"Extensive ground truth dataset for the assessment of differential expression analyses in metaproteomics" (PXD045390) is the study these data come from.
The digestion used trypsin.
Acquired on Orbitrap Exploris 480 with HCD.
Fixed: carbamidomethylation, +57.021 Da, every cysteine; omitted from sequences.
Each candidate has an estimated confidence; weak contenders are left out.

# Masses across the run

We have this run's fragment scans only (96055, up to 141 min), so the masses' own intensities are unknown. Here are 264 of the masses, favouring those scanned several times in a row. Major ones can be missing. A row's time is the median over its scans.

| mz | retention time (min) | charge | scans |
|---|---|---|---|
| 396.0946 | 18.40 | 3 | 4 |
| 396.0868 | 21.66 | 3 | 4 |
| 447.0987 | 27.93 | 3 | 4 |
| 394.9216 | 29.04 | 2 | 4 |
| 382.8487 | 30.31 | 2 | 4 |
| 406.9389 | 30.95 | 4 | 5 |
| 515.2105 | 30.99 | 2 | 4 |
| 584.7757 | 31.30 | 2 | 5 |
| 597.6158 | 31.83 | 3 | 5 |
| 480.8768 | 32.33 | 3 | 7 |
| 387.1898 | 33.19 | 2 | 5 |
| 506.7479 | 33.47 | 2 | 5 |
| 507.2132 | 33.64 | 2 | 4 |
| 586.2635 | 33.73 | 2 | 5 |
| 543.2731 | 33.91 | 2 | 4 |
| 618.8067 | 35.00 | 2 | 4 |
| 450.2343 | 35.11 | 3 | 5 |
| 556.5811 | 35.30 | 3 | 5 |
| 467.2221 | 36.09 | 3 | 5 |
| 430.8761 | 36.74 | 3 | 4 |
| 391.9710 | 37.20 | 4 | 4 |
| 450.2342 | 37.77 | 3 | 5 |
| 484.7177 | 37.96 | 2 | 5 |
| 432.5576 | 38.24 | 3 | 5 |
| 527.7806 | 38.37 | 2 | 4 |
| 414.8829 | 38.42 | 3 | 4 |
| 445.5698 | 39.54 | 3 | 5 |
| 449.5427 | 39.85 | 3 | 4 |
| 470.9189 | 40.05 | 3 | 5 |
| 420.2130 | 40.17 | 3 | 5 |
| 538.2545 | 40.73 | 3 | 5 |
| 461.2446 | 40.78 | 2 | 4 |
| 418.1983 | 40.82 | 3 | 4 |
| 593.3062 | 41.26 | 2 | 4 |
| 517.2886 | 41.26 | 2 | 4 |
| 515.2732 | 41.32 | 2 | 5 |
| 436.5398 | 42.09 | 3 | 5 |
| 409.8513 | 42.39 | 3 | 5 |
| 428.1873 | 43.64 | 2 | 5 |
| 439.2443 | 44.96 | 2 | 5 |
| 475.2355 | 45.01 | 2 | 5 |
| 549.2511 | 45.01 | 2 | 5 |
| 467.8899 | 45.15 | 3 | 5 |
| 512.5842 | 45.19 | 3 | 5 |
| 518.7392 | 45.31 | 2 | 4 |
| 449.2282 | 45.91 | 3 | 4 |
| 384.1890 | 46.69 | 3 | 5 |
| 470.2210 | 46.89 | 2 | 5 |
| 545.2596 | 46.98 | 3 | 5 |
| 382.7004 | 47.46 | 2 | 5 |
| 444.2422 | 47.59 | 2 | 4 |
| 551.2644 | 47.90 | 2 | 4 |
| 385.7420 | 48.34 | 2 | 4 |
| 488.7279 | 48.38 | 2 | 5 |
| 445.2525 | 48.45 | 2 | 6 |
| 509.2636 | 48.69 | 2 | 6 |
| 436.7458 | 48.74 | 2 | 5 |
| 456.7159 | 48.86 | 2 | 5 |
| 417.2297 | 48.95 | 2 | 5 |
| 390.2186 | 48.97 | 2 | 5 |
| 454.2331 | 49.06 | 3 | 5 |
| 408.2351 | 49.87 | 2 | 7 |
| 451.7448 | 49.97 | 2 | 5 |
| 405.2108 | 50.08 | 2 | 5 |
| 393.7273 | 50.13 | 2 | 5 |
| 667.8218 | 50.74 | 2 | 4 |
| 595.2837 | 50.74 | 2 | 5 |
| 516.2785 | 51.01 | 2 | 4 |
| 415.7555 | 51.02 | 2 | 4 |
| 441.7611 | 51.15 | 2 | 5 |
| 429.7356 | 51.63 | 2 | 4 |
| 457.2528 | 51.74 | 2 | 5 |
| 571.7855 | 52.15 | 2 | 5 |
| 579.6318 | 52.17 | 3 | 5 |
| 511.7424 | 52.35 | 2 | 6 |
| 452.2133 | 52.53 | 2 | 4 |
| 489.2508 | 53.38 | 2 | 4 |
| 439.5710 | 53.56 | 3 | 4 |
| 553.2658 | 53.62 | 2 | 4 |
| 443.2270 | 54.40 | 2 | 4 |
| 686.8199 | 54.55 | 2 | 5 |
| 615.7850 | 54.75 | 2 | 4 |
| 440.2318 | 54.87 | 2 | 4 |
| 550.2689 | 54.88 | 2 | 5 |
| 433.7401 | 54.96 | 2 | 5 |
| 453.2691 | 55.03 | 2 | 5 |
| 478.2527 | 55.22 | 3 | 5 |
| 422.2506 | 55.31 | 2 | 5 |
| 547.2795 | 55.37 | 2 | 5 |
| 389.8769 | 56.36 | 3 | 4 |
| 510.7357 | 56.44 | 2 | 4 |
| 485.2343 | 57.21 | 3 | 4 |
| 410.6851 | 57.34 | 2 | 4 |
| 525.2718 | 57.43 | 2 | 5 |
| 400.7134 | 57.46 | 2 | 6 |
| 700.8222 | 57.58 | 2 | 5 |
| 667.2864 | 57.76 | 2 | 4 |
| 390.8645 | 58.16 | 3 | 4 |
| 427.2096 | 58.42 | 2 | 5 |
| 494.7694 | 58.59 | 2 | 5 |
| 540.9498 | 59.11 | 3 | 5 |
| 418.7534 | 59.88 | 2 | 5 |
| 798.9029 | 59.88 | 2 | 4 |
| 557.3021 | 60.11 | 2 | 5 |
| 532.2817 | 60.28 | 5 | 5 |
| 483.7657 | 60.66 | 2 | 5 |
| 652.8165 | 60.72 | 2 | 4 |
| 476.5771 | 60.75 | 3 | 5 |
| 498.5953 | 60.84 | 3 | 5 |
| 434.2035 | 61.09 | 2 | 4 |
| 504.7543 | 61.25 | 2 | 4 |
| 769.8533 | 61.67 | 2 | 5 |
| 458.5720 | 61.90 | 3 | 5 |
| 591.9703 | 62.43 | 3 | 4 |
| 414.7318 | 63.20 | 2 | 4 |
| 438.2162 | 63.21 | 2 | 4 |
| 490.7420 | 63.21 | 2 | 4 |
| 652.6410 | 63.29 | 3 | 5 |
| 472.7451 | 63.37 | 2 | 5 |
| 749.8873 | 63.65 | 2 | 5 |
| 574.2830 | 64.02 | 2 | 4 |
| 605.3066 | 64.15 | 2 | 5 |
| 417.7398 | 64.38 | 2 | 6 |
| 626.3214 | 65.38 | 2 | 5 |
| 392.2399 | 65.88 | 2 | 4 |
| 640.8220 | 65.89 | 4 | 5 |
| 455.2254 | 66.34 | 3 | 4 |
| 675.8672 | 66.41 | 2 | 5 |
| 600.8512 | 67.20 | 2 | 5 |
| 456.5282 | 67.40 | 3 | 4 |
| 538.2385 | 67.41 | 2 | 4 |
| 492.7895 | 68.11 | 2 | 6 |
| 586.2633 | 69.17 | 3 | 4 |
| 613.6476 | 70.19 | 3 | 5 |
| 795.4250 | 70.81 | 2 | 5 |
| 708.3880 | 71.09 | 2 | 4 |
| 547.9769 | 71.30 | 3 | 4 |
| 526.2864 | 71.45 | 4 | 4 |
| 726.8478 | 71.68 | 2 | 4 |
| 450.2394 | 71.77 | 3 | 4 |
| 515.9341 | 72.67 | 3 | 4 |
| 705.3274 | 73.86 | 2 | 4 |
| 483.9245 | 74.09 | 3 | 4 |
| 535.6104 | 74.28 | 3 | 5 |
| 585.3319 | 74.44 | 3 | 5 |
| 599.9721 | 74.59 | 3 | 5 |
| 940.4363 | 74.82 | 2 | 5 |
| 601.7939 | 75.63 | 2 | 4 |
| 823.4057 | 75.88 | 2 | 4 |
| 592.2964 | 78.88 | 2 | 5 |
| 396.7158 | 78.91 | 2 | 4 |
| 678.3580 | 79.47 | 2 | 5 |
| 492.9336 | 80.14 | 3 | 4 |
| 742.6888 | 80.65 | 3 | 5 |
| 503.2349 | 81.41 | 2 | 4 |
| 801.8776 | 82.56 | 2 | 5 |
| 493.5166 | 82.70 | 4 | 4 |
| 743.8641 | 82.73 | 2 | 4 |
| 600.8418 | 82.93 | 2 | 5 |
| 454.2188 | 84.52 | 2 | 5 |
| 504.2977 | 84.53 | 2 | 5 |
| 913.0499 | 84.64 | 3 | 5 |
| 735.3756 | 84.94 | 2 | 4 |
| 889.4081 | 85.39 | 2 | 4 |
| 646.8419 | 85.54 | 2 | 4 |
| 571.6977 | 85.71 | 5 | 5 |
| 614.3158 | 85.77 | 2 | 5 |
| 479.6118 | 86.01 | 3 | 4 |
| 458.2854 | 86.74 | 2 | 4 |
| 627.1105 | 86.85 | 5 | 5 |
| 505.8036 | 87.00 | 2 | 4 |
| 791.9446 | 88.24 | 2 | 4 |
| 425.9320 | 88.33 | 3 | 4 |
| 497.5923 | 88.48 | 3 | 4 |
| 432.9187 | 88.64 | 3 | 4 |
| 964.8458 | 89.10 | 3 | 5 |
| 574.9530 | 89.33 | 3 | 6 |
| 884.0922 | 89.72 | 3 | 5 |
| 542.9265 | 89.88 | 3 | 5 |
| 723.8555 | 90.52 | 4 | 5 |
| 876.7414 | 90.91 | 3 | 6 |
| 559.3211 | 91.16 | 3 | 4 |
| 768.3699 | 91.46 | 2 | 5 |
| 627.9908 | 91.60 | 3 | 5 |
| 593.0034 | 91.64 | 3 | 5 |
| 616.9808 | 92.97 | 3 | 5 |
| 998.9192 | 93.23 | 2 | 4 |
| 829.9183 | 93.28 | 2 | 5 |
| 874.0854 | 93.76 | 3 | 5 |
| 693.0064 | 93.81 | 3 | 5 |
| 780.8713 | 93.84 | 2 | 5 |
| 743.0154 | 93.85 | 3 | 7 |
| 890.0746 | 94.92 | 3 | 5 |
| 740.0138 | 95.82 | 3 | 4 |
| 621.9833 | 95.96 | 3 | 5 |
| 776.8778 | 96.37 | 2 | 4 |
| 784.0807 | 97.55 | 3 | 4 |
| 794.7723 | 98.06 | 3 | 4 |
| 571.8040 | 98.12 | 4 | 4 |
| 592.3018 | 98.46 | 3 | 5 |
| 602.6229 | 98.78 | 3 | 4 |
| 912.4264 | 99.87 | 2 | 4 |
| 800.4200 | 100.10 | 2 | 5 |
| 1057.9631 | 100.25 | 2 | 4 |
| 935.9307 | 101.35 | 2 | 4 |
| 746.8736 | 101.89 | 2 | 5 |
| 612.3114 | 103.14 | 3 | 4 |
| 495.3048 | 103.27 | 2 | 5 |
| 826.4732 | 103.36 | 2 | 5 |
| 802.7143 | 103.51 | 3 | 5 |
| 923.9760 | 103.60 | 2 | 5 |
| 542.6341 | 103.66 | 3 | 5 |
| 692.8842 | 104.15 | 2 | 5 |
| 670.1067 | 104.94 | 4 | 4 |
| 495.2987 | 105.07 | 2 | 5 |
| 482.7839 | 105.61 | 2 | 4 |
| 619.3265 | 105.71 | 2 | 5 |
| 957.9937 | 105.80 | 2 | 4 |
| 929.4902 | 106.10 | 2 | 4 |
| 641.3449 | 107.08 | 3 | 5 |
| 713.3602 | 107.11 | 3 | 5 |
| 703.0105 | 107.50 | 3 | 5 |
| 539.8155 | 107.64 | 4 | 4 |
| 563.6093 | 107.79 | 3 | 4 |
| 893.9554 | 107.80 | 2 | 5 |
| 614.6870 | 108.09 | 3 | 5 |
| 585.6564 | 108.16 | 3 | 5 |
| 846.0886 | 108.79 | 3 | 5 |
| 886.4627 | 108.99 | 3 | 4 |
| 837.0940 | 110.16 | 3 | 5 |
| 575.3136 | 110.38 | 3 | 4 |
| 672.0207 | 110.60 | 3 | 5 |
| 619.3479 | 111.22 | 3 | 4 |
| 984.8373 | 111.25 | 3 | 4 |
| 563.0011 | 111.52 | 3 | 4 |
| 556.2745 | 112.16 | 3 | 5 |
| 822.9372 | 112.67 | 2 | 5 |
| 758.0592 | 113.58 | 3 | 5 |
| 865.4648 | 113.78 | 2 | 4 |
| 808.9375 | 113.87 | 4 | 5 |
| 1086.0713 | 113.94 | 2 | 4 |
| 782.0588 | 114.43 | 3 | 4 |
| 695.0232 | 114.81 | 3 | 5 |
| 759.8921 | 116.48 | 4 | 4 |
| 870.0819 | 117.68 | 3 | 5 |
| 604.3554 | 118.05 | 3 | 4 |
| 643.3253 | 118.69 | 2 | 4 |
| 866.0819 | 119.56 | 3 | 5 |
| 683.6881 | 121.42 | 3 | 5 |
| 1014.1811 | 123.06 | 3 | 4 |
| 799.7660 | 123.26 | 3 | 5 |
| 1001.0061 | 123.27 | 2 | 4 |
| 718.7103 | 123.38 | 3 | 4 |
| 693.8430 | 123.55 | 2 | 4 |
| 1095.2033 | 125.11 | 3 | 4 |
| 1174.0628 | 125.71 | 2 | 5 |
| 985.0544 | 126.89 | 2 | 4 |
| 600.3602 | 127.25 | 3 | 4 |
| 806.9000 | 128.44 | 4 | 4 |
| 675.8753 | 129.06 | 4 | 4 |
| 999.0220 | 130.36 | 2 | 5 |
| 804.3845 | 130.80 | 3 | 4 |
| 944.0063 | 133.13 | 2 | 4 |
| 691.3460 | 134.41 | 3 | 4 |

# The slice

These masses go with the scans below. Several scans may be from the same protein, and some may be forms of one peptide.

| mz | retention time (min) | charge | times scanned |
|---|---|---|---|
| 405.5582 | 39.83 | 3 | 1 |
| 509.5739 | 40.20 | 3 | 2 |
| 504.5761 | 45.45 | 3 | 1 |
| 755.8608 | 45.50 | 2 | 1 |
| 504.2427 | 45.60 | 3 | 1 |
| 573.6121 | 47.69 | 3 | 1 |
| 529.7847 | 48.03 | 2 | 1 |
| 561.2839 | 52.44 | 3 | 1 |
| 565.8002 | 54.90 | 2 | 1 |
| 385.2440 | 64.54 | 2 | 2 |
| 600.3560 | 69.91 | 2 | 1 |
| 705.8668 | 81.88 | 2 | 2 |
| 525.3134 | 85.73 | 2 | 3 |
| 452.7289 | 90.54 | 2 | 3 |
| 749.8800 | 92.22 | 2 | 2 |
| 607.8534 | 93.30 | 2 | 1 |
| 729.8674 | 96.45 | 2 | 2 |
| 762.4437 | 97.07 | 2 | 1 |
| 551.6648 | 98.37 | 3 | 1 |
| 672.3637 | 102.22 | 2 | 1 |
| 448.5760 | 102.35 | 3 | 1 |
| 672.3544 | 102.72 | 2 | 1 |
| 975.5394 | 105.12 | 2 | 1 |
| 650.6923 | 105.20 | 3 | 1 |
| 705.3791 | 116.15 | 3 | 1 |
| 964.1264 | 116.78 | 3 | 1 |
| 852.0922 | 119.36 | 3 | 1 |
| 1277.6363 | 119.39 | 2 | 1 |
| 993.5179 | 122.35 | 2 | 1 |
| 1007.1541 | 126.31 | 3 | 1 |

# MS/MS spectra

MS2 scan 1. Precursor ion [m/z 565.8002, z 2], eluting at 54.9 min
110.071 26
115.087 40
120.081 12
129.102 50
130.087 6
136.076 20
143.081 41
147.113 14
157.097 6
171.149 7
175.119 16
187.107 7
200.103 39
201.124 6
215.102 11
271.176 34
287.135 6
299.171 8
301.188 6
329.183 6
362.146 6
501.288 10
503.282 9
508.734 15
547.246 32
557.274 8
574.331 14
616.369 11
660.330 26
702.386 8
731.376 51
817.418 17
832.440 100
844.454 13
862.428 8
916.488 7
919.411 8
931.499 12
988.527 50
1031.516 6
Best hit: AAGSLAIGDEAR
Confidence: good
Other candidates: none in contention
Ions assigned: [(175.119, "y1"), (547.246, "y5"), (660.330, "y6"), (844.454, "y8"), (143.081, "b2"), (200.103, "b3"), (287.135, "b4"), (115.087, "a2"), (557.274, "p-NH3^2"), (329.183, "internal AGSL")]
Looks chimeric with: VDVDQGALASR/2 at m/z 565.79, with b2 215.102, y6 574.331, y7 702.386, y8 817.418, y9 916.488, y10 1031.516

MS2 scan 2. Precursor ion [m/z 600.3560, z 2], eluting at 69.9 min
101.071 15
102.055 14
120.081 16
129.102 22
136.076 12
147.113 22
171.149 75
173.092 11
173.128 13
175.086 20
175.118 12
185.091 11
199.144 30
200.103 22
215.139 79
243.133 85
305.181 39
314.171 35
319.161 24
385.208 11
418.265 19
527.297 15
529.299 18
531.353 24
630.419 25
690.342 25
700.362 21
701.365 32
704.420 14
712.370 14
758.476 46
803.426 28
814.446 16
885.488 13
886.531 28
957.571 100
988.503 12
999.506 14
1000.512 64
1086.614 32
Best hit: IEAQQVLISAK
Confidence: firm
Other candidates: none in contention
Ions assigned: [(147.113, "y1"), (305.181, "y3"), (418.265, "y4"), (531.353, "y5"), (630.419, "y6"), (758.476, "y7"), (886.531, "y8"), (957.571, "y9"), (1086.614, "y10"), (243.133, "b2"), (314.171, "b3"), (129.102, "y1-H2O"), (215.139, "a2"), (200.103, "internal AQ"), (101.071, "imm. Q"), (102.055, "imm. E")]

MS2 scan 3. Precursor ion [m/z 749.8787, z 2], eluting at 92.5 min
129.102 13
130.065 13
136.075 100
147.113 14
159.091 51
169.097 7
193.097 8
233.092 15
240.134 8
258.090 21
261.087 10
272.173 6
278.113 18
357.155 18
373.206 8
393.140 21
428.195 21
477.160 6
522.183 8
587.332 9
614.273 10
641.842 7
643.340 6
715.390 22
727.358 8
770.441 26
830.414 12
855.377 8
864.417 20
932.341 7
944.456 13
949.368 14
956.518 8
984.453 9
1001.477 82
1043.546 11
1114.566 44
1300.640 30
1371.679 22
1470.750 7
Best hit: TDPAASWPADLQVK
Confidence: good
Other candidates: none in contention
Ions assigned: [(147.113, "y1"), (770.441, "y7"), (956.518, "y8"), (1043.546, "y9"), (641.842, "y12^2"), (129.102, "y1-H2O"), (159.091, "imm. W")]
Looks chimeric with: YNDEPCVAWLGNDGAGHFVK/3 at m/z 750.34, with b2 278.113, b3 393.140, b4 522.183, y5 587.332, y7 715.390, y8 830.414, y9 944.456, b8 949.368, y10 1001.477, y11 1114.566, y12 1300.640, y13 1371.679, y14 1470.750

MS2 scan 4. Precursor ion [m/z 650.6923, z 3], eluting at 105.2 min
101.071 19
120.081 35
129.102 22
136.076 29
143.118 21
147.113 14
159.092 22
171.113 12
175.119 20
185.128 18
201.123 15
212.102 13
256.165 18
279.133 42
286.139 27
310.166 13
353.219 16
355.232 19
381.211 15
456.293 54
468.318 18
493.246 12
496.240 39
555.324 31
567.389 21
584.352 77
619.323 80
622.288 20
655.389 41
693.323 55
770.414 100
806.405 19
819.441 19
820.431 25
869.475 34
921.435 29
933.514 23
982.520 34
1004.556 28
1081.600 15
Best hit: LAAVLVNEGDVVDAGAPIAR
Confidence: firm
Other candidates: none in contention
Ions assigned: [(175.119, "y1"), (456.293, "y4"), (584.352, "y6"), (655.389, "y7"), (770.414, "y8"), (869.475, "y9"), (185.128, "b2"), (256.165, "b3"), (355.232, "b4"), (468.318, "b5"), (567.389, "b6"), (982.520, "b10"), (143.118, "internal AV-CO"), (171.113, "internal AV"), (286.139, "internal VDA"), (353.219, "internal APIA")]
Looks chimeric with: NNIHIIDLAQTVPM(+15.99)LSR/3 at m/z 651.02, with y5 619.323, y7 819.441, b7 820.431, b8 933.514, b9 1004.556

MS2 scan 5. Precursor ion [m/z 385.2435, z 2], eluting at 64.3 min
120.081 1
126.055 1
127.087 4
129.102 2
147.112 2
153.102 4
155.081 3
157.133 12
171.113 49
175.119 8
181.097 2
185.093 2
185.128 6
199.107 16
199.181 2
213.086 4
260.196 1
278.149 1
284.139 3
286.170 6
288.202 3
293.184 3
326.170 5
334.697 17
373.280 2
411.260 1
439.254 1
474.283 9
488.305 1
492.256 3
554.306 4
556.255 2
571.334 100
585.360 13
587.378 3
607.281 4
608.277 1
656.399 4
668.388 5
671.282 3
Best hit: IAPDLLK
Confidence: good
Other candidates: none in contention
Ions assigned: [(147.112, "y1"), (260.196, "y2"), (373.280, "y3"), (488.305, "y4"), (585.360, "y5"), (293.184, "y5^2"), (656.399, "y6"), (185.128, "b2"), (129.102, "y1-H2O"), (157.133, "a2")]

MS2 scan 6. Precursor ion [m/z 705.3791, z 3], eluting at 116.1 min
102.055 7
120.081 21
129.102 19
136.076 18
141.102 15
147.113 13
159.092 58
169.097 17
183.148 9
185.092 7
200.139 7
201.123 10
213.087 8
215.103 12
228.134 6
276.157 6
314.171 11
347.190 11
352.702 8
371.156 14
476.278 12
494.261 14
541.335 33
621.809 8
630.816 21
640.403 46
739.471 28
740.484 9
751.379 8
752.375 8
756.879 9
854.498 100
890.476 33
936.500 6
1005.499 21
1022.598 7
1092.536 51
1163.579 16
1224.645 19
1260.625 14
Best hit: KLEAVVVDPASDWPLFAEK
Confidence: firm
Other candidates: none in contention
Ions assigned: [(147.113, "y1"), (276.157, "y2"), (347.190, "y3"), (494.261, "y4"), (352.702, "y6^2"), (890.476, "y7"), (1005.499, "y8"), (1092.536, "y9"), (1163.579, "y10"), (1260.625, "y11"), (630.816, "y11^2"), (541.335, "b5"), (640.403, "b6"), (739.471, "b7"), (854.498, "b8"), (476.278, "b9^2"), (1224.645, "b12"), (129.102, "y1-H2O"), (621.809, "y11-H2O^2"), (141.102, "internal PA-CO"), (169.097, "internal PA"), (185.092, "internal DP-CO"), (213.087, "internal DP"), (215.103, "internal VD"), (314.171, "internal LEA"), (371.156, "internal DPAS"), (102.055, "imm. E"), (120.081, "imm. F"), (159.092, "imm. W")]

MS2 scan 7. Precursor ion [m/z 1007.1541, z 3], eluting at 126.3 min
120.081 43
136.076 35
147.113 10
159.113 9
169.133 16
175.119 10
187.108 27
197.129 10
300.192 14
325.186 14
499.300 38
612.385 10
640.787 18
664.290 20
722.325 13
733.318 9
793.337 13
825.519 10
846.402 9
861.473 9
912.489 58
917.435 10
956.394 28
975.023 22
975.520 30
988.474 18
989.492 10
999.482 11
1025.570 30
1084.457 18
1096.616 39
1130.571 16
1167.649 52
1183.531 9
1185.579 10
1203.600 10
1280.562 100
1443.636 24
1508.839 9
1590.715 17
Best hit: SVLPVFEETNSILFYPVQYEGEESSR
Confidence: good
Other candidates: none in contention
Ions assigned: [(175.119, "y1"), (664.290, "y6"), (793.337, "y7"), (956.394, "y8"), (1084.457, "y9"), (1183.531, "y10"), (1280.562, "y11"), (640.787, "y11^2"), (1443.636, "y12"), (722.325, "y12^2"), (1590.715, "y13"), (187.108, "b2"), (300.192, "b3"), (1203.600, "b11"), (1185.579, "b11-H2O"), (159.113, "a2"), (169.133, "internal PV-CO"), (197.129, "internal PV"), (325.186, "internal PVQ"), (120.081, "imm. F"), (136.076, "imm. Y")]
Looks chimeric with: AGNDFDLLAALGQDLPGAVR/2 at m/z 1007.03, with y5 499.300, y6 612.385, b7 733.318, b8 846.402, y9 912.489, b9 917.435, b10 988.474, y10 1025.570, y11 1096.616, y12 1167.649, y15 1508.839

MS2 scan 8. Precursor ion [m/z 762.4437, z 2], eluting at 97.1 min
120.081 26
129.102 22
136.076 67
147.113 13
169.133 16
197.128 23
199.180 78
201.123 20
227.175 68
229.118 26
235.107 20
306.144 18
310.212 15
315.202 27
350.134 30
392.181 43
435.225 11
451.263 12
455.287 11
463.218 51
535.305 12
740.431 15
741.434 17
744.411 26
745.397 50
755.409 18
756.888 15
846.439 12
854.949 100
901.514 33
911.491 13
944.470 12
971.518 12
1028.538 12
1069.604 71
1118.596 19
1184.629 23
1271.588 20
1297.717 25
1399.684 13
Best hit: IILDPAPQYVVPAK
Confidence: good
Other candidates: none in contention
Ions assigned: [(147.113, "y1"), (315.202, "y3"), (901.514, "y8"), (451.263, "y8^2"), (1069.604, "y10"), (535.305, "y10^2"), (1184.629, "y11"), (1297.717, "y12"), (227.175, "b2"), (455.287, "b4"), (129.102, "y1-H2O"), (201.123, "y2-NH3"), (199.180, "a2"), (169.133, "internal VP-CO"), (197.128, "internal VP"), (136.076, "imm. Y")]
Looks chimeric with: LDYAIPVLKEDFDKTQNFK/3 at m/z 762.07, with b2 229.118, b3 392.181, b4 463.218, y10 1271.588, y11 1399.684

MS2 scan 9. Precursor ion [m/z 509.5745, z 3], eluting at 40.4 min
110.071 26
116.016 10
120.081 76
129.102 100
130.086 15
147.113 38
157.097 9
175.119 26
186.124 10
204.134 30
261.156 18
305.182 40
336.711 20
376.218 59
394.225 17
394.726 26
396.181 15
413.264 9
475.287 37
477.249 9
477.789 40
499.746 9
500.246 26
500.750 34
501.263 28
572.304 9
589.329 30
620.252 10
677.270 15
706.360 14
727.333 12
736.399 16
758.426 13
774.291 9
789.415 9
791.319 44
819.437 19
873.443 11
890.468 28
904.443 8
Best hit: KPM(+15.99)SCGNFNVATGK
Confidence: firm
Other candidates: none in contention
Ions assigned: [(147.113, "y1"), (204.134, "y2"), (305.182, "y3"), (376.218, "y4"), (475.287, "y5"), (589.329, "y6"), (736.399, "y7"), (620.252, "b5"), (677.270, "b6"), (791.319, "b7"), (129.102, "y1-H2O"), (130.086, "y1-NH3"), (186.124, "y2-H2O"), (572.304, "y6-NH3"), (774.291, "b7-NH3"), (120.081, "imm. F")]

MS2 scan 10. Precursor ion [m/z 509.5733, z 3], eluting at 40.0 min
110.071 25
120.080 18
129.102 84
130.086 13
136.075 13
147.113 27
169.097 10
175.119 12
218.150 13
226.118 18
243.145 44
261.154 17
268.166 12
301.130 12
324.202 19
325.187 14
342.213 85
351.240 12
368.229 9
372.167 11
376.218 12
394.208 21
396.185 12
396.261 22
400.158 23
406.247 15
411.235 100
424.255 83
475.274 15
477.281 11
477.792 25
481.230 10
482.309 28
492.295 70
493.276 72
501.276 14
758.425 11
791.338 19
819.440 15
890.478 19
Best hit: KPM(+15.99)SCGNFNVATGK
Confidence: tentative
Other candidates: none in contention
Ions assigned: [(147.113, "y1"), (376.218, "y4"), (129.102, "y1-H2O"), (130.086, "y1-NH3"), (120.080, "imm. F")]

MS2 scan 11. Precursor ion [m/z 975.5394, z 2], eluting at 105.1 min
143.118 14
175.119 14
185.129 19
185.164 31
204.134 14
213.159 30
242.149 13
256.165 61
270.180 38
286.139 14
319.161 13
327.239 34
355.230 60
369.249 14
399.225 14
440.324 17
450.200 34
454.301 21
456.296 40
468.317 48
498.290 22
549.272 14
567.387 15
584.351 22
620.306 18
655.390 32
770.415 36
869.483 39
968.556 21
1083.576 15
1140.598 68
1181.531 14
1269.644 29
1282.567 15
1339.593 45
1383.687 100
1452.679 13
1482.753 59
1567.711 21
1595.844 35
Same neutral mass as scan 4, at another charge and at about the same time. Recurring here: that scan's b5, b6, y1, y4, y6, y7, y8 and y9.
Best hit: LAAVLVNEGDVVDAGAPIAR
Confidence: firm
Other candidates: none in contention
Ions assigned: [(175.119, "y1"), (456.296, "y4"), (584.351, "y6"), (655.390, "y7"), (770.415, "y8"), (869.483, "y9"), (968.556, "y10"), (1083.576, "y11"), (1140.598, "y12"), (1269.644, "y13"), (1383.687, "y14"), (1482.753, "y15"), (1595.844, "y16"), (185.129, "b2"), (256.165, "b3"), (355.230, "b4"), (468.317, "b5"), (567.387, "b6"), (327.239, "a4"), (440.324, "a5"), (242.149, "internal AAV"), (286.139, "internal VDA")]
Looks chimeric with: VIGIDLGTTNSCVAVMDGK/2 at m/z 975.48, with y2 204.134, b2 213.159, b3 270.180, y3 319.161, y4 450.200, b5 498.290, y5 549.272, y6 620.306, y11 1181.531, y12 1282.567, y13 1339.593, y14 1452.679, y15 1567.711

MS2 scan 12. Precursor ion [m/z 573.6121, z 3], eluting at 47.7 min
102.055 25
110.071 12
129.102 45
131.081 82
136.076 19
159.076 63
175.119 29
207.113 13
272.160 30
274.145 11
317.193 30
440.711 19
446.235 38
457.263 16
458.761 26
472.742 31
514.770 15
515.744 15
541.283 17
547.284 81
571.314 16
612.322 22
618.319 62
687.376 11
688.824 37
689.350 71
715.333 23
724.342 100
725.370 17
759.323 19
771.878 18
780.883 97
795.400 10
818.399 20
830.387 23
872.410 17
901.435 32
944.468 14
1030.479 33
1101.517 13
Best hit: SALASRDEAEAATEAAR
Confidence: firm
Other candidates: none in contention
Ions assigned: [(175.119, "y1"), (317.193, "y3"), (446.235, "y4"), (547.284, "y5"), (274.145, "y5^2"), (618.319, "y6"), (689.350, "y7"), (818.399, "y8"), (688.824, "y13^2"), (724.342, "y14^2"), (780.883, "y15^2"), (159.076, "b2"), (272.160, "b3"), (901.435, "b9"), (1030.479, "b10"), (515.744, "b10^2"), (1101.517, "b11"), (872.410, "y9-NH3"), (715.333, "y14-H2O^2"), (771.878, "y15-H2O^2"), (131.081, "a2"), (102.055, "imm. E")]

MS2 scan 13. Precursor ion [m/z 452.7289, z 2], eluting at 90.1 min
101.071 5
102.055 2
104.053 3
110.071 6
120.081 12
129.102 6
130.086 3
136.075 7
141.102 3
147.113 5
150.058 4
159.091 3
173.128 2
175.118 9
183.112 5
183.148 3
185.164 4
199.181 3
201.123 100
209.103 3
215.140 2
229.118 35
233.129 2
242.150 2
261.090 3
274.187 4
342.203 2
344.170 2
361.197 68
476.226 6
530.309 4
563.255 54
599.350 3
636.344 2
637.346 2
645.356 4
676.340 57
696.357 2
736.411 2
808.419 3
Best hit: DLISDWR
Confidence: good
Other candidates: none in contention
Ions assigned: [(175.118, "y1"), (361.197, "y2"), (476.226, "y3"), (563.255, "y4"), (676.340, "y5"), (229.118, "b2"), (342.203, "b3"), (344.170, "y2-NH3"), (201.123, "a2"), (159.091, "imm. W")]

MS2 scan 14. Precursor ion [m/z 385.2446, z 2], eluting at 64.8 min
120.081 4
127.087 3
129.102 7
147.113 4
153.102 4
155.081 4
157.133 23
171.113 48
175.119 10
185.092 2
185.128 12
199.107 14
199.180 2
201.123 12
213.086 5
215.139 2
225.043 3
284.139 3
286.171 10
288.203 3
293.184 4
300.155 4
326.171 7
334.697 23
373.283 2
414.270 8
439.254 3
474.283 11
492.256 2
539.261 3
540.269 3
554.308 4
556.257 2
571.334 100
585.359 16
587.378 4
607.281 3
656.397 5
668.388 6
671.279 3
Same precursor as scan 5 and at about the same time. The peaks in common include that scan's b2, y1, y3, y5, y5^2 and y6.
Best hit: IAPDLLK
Confidence: good
Other candidates: none in contention
Ions assigned: [(147.113, "y1"), (373.283, "y3"), (585.359, "y5"), (293.184, "y5^2"), (656.397, "y6"), (185.128, "b2"), (129.102, "y1-H2O"), (157.133, "a2")]

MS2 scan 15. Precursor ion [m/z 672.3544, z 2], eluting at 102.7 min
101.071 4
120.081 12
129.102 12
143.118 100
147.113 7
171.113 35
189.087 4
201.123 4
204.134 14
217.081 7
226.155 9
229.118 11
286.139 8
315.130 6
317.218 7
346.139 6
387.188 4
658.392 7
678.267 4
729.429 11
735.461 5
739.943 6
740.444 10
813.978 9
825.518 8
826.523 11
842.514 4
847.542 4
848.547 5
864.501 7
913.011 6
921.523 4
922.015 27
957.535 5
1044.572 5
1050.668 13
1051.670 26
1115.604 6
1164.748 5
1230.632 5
Best hit: IDASDLAAQLAGAK
Confidence: good
Other candidates: none in contention
Ions assigned: [(147.113, "y1"), (658.392, "y7"), (729.429, "y8"), (842.514, "y9"), (957.535, "y10"), (1044.572, "y11"), (1115.604, "y12"), (1230.632, "y13"), (229.118, "b2"), (387.188, "b4"), (129.102, "y1-H2O"), (201.123, "a2"), (101.071, "imm. Q")]
Looks chimeric with: AVDTFANELPKPVLAQIGK/3 at m/z 671.05, with b2 171.113, y2 204.134, b3 286.139, y3 317.218, y8 825.518, y10 1050.668

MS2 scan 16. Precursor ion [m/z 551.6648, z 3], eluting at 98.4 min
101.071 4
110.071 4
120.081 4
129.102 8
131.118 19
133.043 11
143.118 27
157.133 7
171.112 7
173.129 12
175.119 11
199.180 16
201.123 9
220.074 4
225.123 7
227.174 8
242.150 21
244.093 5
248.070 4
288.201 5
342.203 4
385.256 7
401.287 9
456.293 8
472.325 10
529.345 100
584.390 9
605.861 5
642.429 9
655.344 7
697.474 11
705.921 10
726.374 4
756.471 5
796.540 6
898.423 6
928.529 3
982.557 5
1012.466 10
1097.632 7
Best hit: LQSLIDDAVLKAPLR isolated at M+1
Confidence: firm
Other candidates: none in contention
Ions assigned: [(175.119, "y1"), (288.201, "y2"), (385.256, "y3"), (456.293, "y4"), (584.390, "y5"), (697.474, "y6"), (796.540, "y7"), (1097.632, "y10"), (605.861, "y11^2"), (705.921, "y13^2"), (242.150, "b2"), (225.123, "b2-NH3"), (342.203, "internal LID"), (101.071, "imm. Q")]

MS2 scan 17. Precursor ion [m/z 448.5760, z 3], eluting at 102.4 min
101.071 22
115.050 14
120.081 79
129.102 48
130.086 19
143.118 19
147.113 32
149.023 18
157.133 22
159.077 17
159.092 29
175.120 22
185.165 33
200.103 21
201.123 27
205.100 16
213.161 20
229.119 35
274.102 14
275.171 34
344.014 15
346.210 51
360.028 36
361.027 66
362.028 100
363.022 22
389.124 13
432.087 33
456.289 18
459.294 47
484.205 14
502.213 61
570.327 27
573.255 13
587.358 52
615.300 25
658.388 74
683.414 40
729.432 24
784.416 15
The same neutral mass as scan 15, in a different charge state and at about the same time. Shared peaks include that scan's b2, y1, y7 and y8.
Best hit: IDASDLAAQLAGAK
Confidence: firm
Other candidates: none in contention
Ions assigned: [(147.113, "y1"), (275.171, "y3"), (346.210, "y4"), (459.294, "y5"), (587.358, "y6"), (658.388, "y7"), (729.432, "y8"), (229.119, "b2"), (502.213, "b5"), (615.300, "b6"), (129.102, "y1-H2O"), (130.086, "y1-NH3"), (570.327, "y6-NH3"), (484.205, "b5-H2O"), (201.123, "a2"), (159.077, "internal AS"), (200.103, "internal AQ"), (274.102, "internal DAS"), (101.071, "imm. Q")]

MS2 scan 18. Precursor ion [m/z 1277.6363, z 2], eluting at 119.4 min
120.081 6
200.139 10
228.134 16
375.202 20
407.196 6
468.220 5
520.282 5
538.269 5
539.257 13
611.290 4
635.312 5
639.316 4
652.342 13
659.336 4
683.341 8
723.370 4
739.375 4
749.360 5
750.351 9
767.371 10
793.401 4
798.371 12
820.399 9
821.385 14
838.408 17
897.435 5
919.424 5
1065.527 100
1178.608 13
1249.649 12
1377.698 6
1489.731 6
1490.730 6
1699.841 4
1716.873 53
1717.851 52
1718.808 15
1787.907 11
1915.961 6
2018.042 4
Best hit: NIFYTGAAPNQQAIPAVDYLMEK
Confidence: firm
Other candidates: none in contention
Ions assigned: [(407.196, "y3"), (520.282, "y4"), (683.341, "y5"), (798.371, "y6"), (897.435, "y7"), (1065.527, "y9"), (1178.608, "y10"), (1249.649, "y11"), (1377.698, "y12"), (1716.873, "y15"), (1787.907, "y16"), (1915.961, "y18"), (228.134, "b2"), (375.202, "b3"), (538.269, "b4"), (639.316, "b5"), (767.371, "b7"), (838.408, "b8"), (1489.731, "b14"), (1699.841, "y15-NH3"), (749.360, "b7-H2O"), (750.351, "b7-NH3"), (820.399, "b8-H2O"), (821.385, "b8-NH3"), (200.139, "a2"), (739.375, "a7"), (468.220, "internal PNQQ"), (539.257, "internal PNQQA"), (652.342, "internal PNQQAI"), (659.336, "internal PAVDYL"), (120.081, "imm. F"), (1490.730, "b14 13C")]

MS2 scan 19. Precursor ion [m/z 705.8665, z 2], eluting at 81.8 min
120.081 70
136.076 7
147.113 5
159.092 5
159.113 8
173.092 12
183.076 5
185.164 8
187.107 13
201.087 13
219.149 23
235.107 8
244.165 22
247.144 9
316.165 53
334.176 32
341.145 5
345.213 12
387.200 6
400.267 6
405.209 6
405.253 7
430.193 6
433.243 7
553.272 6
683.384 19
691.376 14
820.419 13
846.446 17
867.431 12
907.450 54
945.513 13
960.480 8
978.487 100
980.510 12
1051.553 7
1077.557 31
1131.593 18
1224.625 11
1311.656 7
Best hit: VSFVASEAQFTPK
Confidence: firm
Other candidates: none in contention
Ions assigned: [(147.113, "y1"), (244.165, "y2"), (345.213, "y3"), (691.376, "y6"), (820.419, "y7"), (907.450, "y8"), (978.487, "y9"), (1077.557, "y10"), (1224.625, "y11"), (1311.656, "y12"), (187.107, "b2"), (334.176, "b3"), (433.243, "b4"), (960.480, "y9-H2O"), (316.165, "b3-H2O"), (159.113, "a2"), (219.149, "internal FV-CO"), (235.107, "internal SF"), (247.144, "internal FV"), (120.081, "imm. F")]
Looks chimeric with: EAVDGSANQLWVYPADKPR/3 at m/z 706.02, with b2 201.087, y3 400.267, y6 683.384, y7 846.446, y8 945.513, y9 1131.593

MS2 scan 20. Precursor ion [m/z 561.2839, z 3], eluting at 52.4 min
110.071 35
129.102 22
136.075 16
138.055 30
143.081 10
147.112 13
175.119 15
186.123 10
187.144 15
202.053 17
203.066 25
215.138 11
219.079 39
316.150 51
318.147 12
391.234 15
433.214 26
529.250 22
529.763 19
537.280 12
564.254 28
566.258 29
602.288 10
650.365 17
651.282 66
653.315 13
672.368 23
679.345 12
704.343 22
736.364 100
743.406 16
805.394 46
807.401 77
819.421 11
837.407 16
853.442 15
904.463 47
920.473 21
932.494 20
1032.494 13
Best hit: ITGQHLPANVSMSNGR
Confidence: firm
Other candidates: none in contention
Ions assigned: [(175.119, "y1"), (433.214, "y4"), (564.254, "y5"), (651.282, "y6"), (1032.494, "y10"), (215.138, "b2"), (537.280, "b5"), (650.365, "b6"), (932.494, "b9"), (187.144, "a2"), (318.147, "internal VSM"), (110.071, "imm. H")]
Looks chimeric with: SDLAGIM(+15.99)ASNK/2 at m/z 561.78, with y1 147.112, b2 203.066, b3 316.150, y5 566.258, y6 679.345, y7 736.364, y8 807.401

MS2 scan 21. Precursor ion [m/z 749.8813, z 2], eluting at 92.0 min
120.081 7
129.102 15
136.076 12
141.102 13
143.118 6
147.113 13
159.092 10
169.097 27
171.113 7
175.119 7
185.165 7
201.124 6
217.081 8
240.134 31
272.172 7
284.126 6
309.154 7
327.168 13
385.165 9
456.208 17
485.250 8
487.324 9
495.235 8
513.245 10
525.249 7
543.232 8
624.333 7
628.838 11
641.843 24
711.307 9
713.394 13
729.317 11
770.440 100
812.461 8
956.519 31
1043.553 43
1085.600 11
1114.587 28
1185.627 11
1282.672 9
The same precursor as scan 3 and at about the same time. Recurring here: that scan's y1, y7, y8, y9 and y12^2.
Best hit: TDPAASWPADLQVK
Confidence: firm
Other candidates: none in contention
Ions assigned: [(147.113, "y1"), (487.324, "y4"), (770.440, "y7"), (956.519, "y8"), (1043.553, "y9"), (1114.587, "y10"), (1185.627, "y11"), (1282.672, "y12"), (641.843, "y12^2"), (217.081, "b2"), (456.208, "b5"), (729.317, "b7"), (129.102, "y1-H2O"), (711.307, "b7-H2O"), (141.102, "internal PA-CO"), (169.097, "internal PA"), (240.134, "internal PAA"), (284.126, "internal DPA"), (327.168, "internal PAAS"), (513.245, "internal PAASW"), (624.333, "internal PADLQV"), (159.092, "imm. W")]

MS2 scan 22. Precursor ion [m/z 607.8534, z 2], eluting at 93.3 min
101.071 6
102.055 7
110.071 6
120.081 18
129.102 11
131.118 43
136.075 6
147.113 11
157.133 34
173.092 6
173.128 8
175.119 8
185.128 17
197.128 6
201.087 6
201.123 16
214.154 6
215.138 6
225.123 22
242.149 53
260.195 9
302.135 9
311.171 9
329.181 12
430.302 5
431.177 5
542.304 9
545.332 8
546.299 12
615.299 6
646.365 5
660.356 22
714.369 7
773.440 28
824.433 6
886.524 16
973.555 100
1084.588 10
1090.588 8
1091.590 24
Best hit: LQSLIDDAVLK
Confidence: firm
Other candidates: none in contention
Ions assigned: [(147.113, "y1"), (260.195, "y2"), (430.302, "y4"), (545.332, "y5"), (660.356, "y6"), (773.440, "y7"), (886.524, "y8"), (973.555, "y9"), (242.149, "b2"), (329.181, "b3"), (129.102, "y1-H2O"), (1084.588, "y10-NH3"), (542.304, "y10-H2O^2"), (225.123, "b2-NH3"), (311.171, "b3-H2O"), (214.154, "a2"), (173.128, "internal SL-CO"), (201.123, "internal SL"), (101.071, "imm. Q")]

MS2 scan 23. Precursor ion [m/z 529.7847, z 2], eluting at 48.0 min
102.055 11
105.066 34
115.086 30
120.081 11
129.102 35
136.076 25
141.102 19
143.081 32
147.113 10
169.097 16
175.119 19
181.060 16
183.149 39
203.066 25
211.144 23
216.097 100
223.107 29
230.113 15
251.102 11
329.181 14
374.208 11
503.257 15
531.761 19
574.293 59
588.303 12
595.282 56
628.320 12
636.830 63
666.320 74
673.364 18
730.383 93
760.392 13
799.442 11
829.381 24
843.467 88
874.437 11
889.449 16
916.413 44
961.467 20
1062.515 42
Best hit: SQLGVAEAAGR
Confidence: firm
Other candidates: none in contention
Ions assigned: [(175.119, "y1"), (503.257, "y5"), (574.293, "y6"), (673.364, "y7"), (730.383, "y8"), (843.467, "y9"), (216.097, "b2"), (329.181, "b3"), (102.055, "imm. E")]
Looks chimeric with: AASYAGESFR/2 at m/z 529.75, with b2 143.081, b3 230.113, y5 595.282, y6 666.320, y7 829.381, y8 916.413

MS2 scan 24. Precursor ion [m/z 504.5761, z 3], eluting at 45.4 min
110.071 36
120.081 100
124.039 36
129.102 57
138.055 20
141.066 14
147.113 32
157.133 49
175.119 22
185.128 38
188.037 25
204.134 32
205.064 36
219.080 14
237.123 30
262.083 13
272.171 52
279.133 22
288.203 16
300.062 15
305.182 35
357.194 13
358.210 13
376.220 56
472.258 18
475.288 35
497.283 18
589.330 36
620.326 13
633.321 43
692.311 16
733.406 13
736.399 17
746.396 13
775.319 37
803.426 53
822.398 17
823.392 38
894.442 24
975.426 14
Best hit: KPMSCGNFNVATGK isolated at M+1
Confidence: firm
Other candidates: none in contention
Ions assigned: [(147.113, "y1"), (204.134, "y2"), (305.182, "y3"), (376.220, "y4"), (475.288, "y5"), (589.330, "y6"), (736.399, "y7"), (357.194, "b3"), (775.319, "b7"), (129.102, "y1-H2O"), (358.210, "y4-H2O"), (120.081, "imm. F")]

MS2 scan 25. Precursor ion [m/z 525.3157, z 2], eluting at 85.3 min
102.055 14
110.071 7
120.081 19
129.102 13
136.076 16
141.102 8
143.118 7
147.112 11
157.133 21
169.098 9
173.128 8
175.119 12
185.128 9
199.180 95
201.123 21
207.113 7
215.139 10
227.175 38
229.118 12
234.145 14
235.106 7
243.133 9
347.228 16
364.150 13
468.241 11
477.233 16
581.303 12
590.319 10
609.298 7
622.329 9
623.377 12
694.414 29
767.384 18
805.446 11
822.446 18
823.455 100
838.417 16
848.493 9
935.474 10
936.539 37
Best hit: ILEAYLISK
Confidence: firm
Other candidates: none in contention
Ions assigned: [(147.112, "y1"), (234.145, "y2"), (347.228, "y3"), (623.377, "y5"), (694.414, "y6"), (823.455, "y7"), (936.539, "y8"), (227.175, "b2"), (590.319, "b5"), (129.102, "y1-H2O"), (805.446, "y7-H2O"), (199.180, "a2"), (173.128, "internal IS-CO"), (201.123, "internal IS"), (207.113, "internal AY-CO"), (215.139, "internal LE-CO"), (235.106, "internal AY"), (243.133, "internal LE"), (364.150, "internal EAY"), (477.233, "internal LEAY"), (102.055, "imm. E"), (136.076, "imm. Y")]

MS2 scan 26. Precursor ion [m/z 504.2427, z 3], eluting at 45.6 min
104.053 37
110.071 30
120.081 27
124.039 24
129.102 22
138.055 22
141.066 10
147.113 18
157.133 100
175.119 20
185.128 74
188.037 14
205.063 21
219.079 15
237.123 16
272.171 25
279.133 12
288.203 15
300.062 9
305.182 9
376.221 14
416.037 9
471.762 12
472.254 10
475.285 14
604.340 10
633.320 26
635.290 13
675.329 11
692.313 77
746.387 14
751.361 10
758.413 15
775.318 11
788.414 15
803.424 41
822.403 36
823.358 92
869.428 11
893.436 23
Against scan 9, the neutral mass is about 16.00 Da lighter. Recurring here: scan 9's y1, y3, y4 and y5. Moved by the same mass: that scan's b7 to 775.318.
Best hit: KPMSCGNFNVATGK
Confidence: good
Other candidates: none in contention
Ions assigned: [(147.113, "y1"), (305.182, "y3"), (376.221, "y4"), (475.285, "y5"), (775.318, "b7"), (129.102, "y1-H2O"), (104.053, "imm. M"), (120.081, "imm. F")]

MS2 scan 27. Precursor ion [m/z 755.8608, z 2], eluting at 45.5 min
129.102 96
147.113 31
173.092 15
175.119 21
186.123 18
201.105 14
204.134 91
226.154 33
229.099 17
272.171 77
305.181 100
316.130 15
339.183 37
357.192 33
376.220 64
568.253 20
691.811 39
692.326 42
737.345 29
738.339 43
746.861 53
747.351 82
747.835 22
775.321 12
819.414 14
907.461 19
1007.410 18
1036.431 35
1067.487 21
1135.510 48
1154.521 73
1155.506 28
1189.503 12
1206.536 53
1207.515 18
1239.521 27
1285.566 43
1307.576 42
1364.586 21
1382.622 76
Same neutral mass as scan 26, in a different charge state and at about the same time. Recurring here: that scan's b7, y1, y3 and y4.
Best hit: KPMSCGNFNVATGK
Confidence: firm
Other candidates: none in contention
Ions assigned: [(147.113, "y1"), (204.134, "y2"), (305.181, "y3"), (376.220, "y4"), (907.461, "y9"), (1067.487, "y10"), (1154.521, "y11"), (1285.566, "y12"), (1382.622, "y13"), (691.811, "y13^2"), (226.154, "b2"), (357.192, "b3"), (775.321, "b7"), (1036.431, "b9"), (1135.510, "b10"), (568.253, "b10^2"), (1206.536, "b11"), (1307.576, "b12"), (1364.586, "b13"), (129.102, "y1-H2O"), (186.123, "y2-H2O"), (339.183, "b3-H2O"), (1189.503, "b11-NH3"), (746.861, "p-H2O^2"), (747.351, "p-NH3^2"), (173.092, "internal AT"), (201.105, "internal PM-CO"), (229.099, "internal PM"), (316.130, "internal PMS")]

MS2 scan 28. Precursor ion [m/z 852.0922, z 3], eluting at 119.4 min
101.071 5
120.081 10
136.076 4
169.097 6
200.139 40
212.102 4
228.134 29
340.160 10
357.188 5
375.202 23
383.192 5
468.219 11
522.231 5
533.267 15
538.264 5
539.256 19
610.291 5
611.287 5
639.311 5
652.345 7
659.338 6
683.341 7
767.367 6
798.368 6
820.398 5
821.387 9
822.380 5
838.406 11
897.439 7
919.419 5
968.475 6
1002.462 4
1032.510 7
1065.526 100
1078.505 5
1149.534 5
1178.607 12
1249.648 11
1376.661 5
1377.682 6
The same neutral mass as scan 18, in a different charge state and at about the same time. The peaks in common include that scan's b7, b8, y5, y6, y7, y9, y10 and y11.
Best hit: NIFYTGAAPNQQAIPAVDYLMEK
Confidence: firm
Other candidates: none in contention
Ions assigned: [(683.341, "y5"), (798.368, "y6"), (897.439, "y7"), (968.475, "y8"), (1065.526, "y9"), (533.267, "y9^2"), (1178.607, "y10"), (1249.648, "y11"), (228.134, "b2"), (375.202, "b3"), (538.264, "b4"), (639.311, "b5"), (767.367, "b7"), (838.406, "b8"), (1376.661, "b13"), (357.188, "b3-H2O"), (820.398, "b8-H2O"), (821.387, "b8-NH3"), (200.139, "a2"), (169.097, "internal AP"), (212.102, "internal PN"), (340.160, "internal PNQ"), (383.192, "internal PAVD"), (468.219, "internal PNQQ"), (539.256, "internal PNQQA"), (659.338, "internal PAVDYL"), (101.071, "imm. Q"), (120.081, "imm. F"), (136.076, "imm. Y")]

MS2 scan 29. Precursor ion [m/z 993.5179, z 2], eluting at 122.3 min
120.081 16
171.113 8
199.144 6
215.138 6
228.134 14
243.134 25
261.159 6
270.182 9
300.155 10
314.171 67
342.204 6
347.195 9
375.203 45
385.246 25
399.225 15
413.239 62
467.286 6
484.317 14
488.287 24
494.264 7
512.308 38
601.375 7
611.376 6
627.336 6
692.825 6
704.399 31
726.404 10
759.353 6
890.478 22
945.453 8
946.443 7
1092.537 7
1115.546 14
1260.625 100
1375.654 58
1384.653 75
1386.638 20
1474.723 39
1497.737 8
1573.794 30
Compared with scan 6, the neutral mass is about 128.09 Da lighter. Shared peaks include scan 6's y3, y4, y7, y9 and y11. Moved by the same mass: that scan's b5 to 413.239 (b4 here), b6 to 512.308 (b5 here), b7 to 611.376 (b6 here), b8 to 726.404 (b7 here).
Best hit: LEAVVVDPASDWPLFAEK
Confidence: firm
Other candidates: none in contention
Ions assigned: [(347.195, "y3"), (494.264, "y4"), (704.399, "y6"), (890.478, "y7"), (1092.537, "y9"), (1260.625, "y11"), (1375.654, "y12"), (1474.723, "y13"), (1573.794, "y14"), (243.134, "b2"), (314.171, "b3"), (413.239, "b4"), (512.308, "b5"), (611.376, "b6"), (726.404, "b7"), (215.138, "a2"), (385.246, "a4"), (171.113, "internal AV"), (199.144, "internal VV"), (261.159, "internal LF"), (270.182, "internal AVV"), (300.155, "internal EAV"), (399.225, "internal EAVV"), (120.081, "imm. F")]

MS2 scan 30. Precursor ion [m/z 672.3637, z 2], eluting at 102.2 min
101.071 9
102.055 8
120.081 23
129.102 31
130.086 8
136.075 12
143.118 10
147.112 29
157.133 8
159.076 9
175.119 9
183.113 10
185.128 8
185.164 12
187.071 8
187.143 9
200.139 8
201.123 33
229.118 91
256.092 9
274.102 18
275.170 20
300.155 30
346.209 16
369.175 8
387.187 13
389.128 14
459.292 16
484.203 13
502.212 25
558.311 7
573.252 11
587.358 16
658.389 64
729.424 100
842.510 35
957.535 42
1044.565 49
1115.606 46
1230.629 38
Same neutral mass as scan 17, at another charge and at about the same time. Recurring here: scan 17's b5, y1, y3, y4, y5, y6, y7 and y8.
Best hit: IDASDLAAQLAGAK
Confidence: firm
Other candidates: none in contention
Ions assigned: [(147.112, "y1"), (275.170, "y3"), (346.209, "y4"), (459.292, "y5"), (587.358, "y6"), (658.389, "y7"), (729.424, "y8"), (842.510, "y9"), (957.535, "y10"), (1044.565, "y11"), (1115.606, "y12"), (558.311, "y12^2"), (1230.629, "y13"), (229.118, "b2"), (300.155, "b3"), (387.187, "b4"), (502.212, "b5"), (129.102, "y1-H2O"), (130.086, "y1-NH3"), (200.139, "y2-H2O"), (369.175, "b4-H2O"), (484.203, "b5-H2O"), (201.123, "a2"), (157.133, "internal LA-CO"), (159.076, "internal AS"), (185.128, "internal LA"), (187.071, "internal DA"), (256.092, "internal DAS-H2O"), (274.102, "internal DAS"), (389.128, "internal DASD"), (101.071, "imm. Q")]

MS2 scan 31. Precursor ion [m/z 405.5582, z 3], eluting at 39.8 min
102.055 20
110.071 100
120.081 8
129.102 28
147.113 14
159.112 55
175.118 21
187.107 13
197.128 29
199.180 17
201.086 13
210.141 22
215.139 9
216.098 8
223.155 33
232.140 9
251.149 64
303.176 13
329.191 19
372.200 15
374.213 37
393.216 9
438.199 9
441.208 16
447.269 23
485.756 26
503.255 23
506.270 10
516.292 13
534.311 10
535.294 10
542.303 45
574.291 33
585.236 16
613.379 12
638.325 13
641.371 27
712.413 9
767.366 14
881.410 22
Against scan 23, this peptide measures about 156.10 Da heavier. Recurring here: that scan's y1, y5 and y6. Moved by the same mass: scan 23's b2 to 372.200 (b3 here).
Best hit: RSQLGVAEAAGR
Confidence: firm
Other candidates: none in contention
Ions assigned: [(175.118, "y1"), (232.140, "y2"), (303.176, "y3"), (374.213, "y4"), (503.255, "y5"), (574.291, "y6"), (372.200, "b3"), (542.303, "b5"), (641.371, "b6"), (712.413, "b7"), (613.379, "a6"), (102.055, "imm. E")]

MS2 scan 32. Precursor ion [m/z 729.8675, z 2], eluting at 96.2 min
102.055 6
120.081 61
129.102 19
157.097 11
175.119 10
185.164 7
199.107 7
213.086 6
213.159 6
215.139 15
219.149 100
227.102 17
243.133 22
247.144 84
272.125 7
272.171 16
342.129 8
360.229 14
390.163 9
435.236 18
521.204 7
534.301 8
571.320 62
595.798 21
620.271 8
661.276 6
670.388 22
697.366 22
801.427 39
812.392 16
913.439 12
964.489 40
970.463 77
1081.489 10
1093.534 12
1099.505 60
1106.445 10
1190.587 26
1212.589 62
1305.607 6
Best hit: FVLEGTDYVYPR
Confidence: firm
Other candidates: none in contention
Ions assigned: [(175.119, "y1"), (272.171, "y2"), (435.236, "y3"), (534.301, "y4"), (697.366, "y5"), (812.392, "y6"), (913.439, "y7"), (970.463, "y8"), (1099.505, "y9"), (1212.589, "y10"), (247.144, "b2"), (360.229, "b3"), (1081.489, "y9-H2O"), (219.149, "a2"), (185.164, "internal VL-CO"), (213.159, "internal VL"), (215.139, "internal LE-CO"), (243.133, "internal LE"), (102.055, "imm. E"), (120.081, "imm. F")]

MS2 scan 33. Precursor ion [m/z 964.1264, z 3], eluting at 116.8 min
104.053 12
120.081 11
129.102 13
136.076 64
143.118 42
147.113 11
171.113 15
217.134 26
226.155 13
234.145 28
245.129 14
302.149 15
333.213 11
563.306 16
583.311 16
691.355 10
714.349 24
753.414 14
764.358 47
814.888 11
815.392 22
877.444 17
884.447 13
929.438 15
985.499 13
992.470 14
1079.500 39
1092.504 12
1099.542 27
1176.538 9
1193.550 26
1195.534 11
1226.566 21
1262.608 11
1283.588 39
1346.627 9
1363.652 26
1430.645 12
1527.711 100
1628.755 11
Best hit: GIPKEDIMTNYTPFGFSDWQTEVSK
Confidence: firm
Other candidates: none in contention
Ions assigned: [(147.113, "y1"), (234.145, "y2"), (333.213, "y3"), (563.306, "y5"), (691.355, "y6"), (877.444, "y7"), (992.470, "y8"), (1079.500, "y9"), (1226.566, "y10"), (1283.588, "y11"), (1430.645, "y12"), (1527.711, "y13"), (764.358, "y13^2"), (1628.755, "y14"), (814.888, "y14^2"), (171.113, "b2"), (753.414, "b7"), (884.447, "b8"), (985.499, "b9"), (1099.542, "b10"), (1262.608, "b11"), (1363.652, "b12"), (129.102, "y1-H2O"), (1346.627, "b12-NH3"), (143.118, "a2"), (226.155, "internal PK"), (245.129, "internal IM"), (302.149, "internal PFG"), (583.311, "internal PKEDI"), (714.349, "internal PKEDIM"), (104.053, "imm. M"), (120.081, "imm. F"), (136.076, "imm. Y"), (815.392, "y14^2 13C")]

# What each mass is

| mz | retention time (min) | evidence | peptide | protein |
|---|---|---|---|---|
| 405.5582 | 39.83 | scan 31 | RSQLGVAEAAGR | Transmembrane transport protein (Q1M8L3) |
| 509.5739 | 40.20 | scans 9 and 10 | KPM(+15.99)SCGNFNVATGK | Solute-binding component of ABC transporter (Q1MCU9) |
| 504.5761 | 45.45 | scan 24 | KPMSCGNFNVATGK isolated at M+1 | Solute-binding component of ABC transporter (Q1MCU9) |
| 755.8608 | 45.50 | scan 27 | KPMSCGNFNVATGK | Solute-binding component of ABC transporter (Q1MCU9) |
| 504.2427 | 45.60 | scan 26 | KPMSCGNFNVATGK | Solute-binding component of ABC transporter (Q1MCU9) |
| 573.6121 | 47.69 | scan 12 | SALASRDEAEAATEAAR | Transmembrane transport protein (Q1M8L3) |
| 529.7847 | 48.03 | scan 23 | SQLGVAEAAGR | Transmembrane transport protein (Q1M8L3) |
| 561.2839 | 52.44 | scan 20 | ITGQHLPANVSMSNGR | Transmembrane transport protein (Q1M8L3) |
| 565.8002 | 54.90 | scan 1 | AAGSLAIGDEAR | Transmembrane transport protein (Q1M8L3) |
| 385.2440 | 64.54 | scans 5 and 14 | IAPDLLK | Transmembrane transport protein (Q1M8L3) |
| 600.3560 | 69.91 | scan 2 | IEAQQVLISAK | Transmembrane transport protein (Q1M8L3) |
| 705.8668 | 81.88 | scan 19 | VSFVASEAQFTPK | Transmembrane transport protein (Q1M8L3) |
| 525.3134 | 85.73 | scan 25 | ILEAYLISK | Solute-binding component of ABC transporter (Q1MCU9) |
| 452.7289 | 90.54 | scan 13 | DLISDWR | Solute-binding component of ABC transporter (Q1MCU9) |
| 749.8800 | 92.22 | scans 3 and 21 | TDPAASWPADLQVK | Transmembrane transport protein (Q1M8L3) |
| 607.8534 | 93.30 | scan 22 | LQSLIDDAVLK | Transmembrane transport protein (Q1M8L3) |
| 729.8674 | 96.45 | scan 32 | FVLEGTDYVYPR | Solute-binding component of ABC transporter (Q1MCU9) |
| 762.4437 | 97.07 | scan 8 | IILDPAPQYVVPAK | Transmembrane transport protein (Q1M8L3) |
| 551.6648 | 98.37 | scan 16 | LQSLIDDAVLKAPLR isolated at M+1 | Transmembrane transport protein (Q1M8L3) |
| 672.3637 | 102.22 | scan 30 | IDASDLAAQLAGAK | Transmembrane transport protein (Q1M8L3) |
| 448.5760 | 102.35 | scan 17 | IDASDLAAQLAGAK | Transmembrane transport protein (Q1M8L3) |
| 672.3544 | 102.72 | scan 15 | IDASDLAAQLAGAK | Transmembrane transport protein (Q1M8L3) |
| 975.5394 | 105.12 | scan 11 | LAAVLVNEGDVVDAGAPIAR | Transmembrane transport protein (Q1M8L3) |
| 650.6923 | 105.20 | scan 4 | LAAVLVNEGDVVDAGAPIAR | Transmembrane transport protein (Q1M8L3) |
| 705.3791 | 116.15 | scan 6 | KLEAVVVDPASDWPLFAEK | Solute-binding component of ABC transporter (Q1MCU9) |
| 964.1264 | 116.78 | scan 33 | GIPKEDIMTNYTPFGFSDWQTEVSK | Solute-binding component of ABC transporter (Q1MCU9) |
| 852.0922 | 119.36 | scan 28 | NIFYTGAAPNQQAIPAVDYLMEK | Solute-binding component of ABC transporter (Q1MCU9) |
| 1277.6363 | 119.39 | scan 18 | NIFYTGAAPNQQAIPAVDYLMEK | Solute-binding component of ABC transporter (Q1MCU9) |
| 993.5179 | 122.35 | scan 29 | LEAVVVDPASDWPLFAEK | Solute-binding component of ABC transporter (Q1MCU9) |
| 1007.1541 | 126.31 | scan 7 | SVLPVFEETNSILFYPVQYEGEESSR | Solute-binding component of ABC transporter (Q1MCU9) |

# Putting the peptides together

- Scans 1, 2, 3, 4, 5, 8, 11, 12, 14, 15, 16, 17, 19, 20, 21, 22, 23, 30 and 31: 14 peptides of Transmembrane transport protein (pRL90043, Q1M8L3, Rhizobium johnstonii). These scans cover residues 41-67, 72-105, 157-185, 191-205, 244-282, 301-307 and 325-338 of its 341 residues.
- Scans 6, 7, 9, 13, 18, 24, 25, 26, 27, 28, 29, 32 and 33: 9 peptides of Solute-binding component of ABC transporter (RL3741, Q1MCU9, Rhizobium johnstonii). These scans cover residues 72-90, 114-162, 168-179, 184-217 and 404-424 of its 430 residues. Scan 10 may belong here too.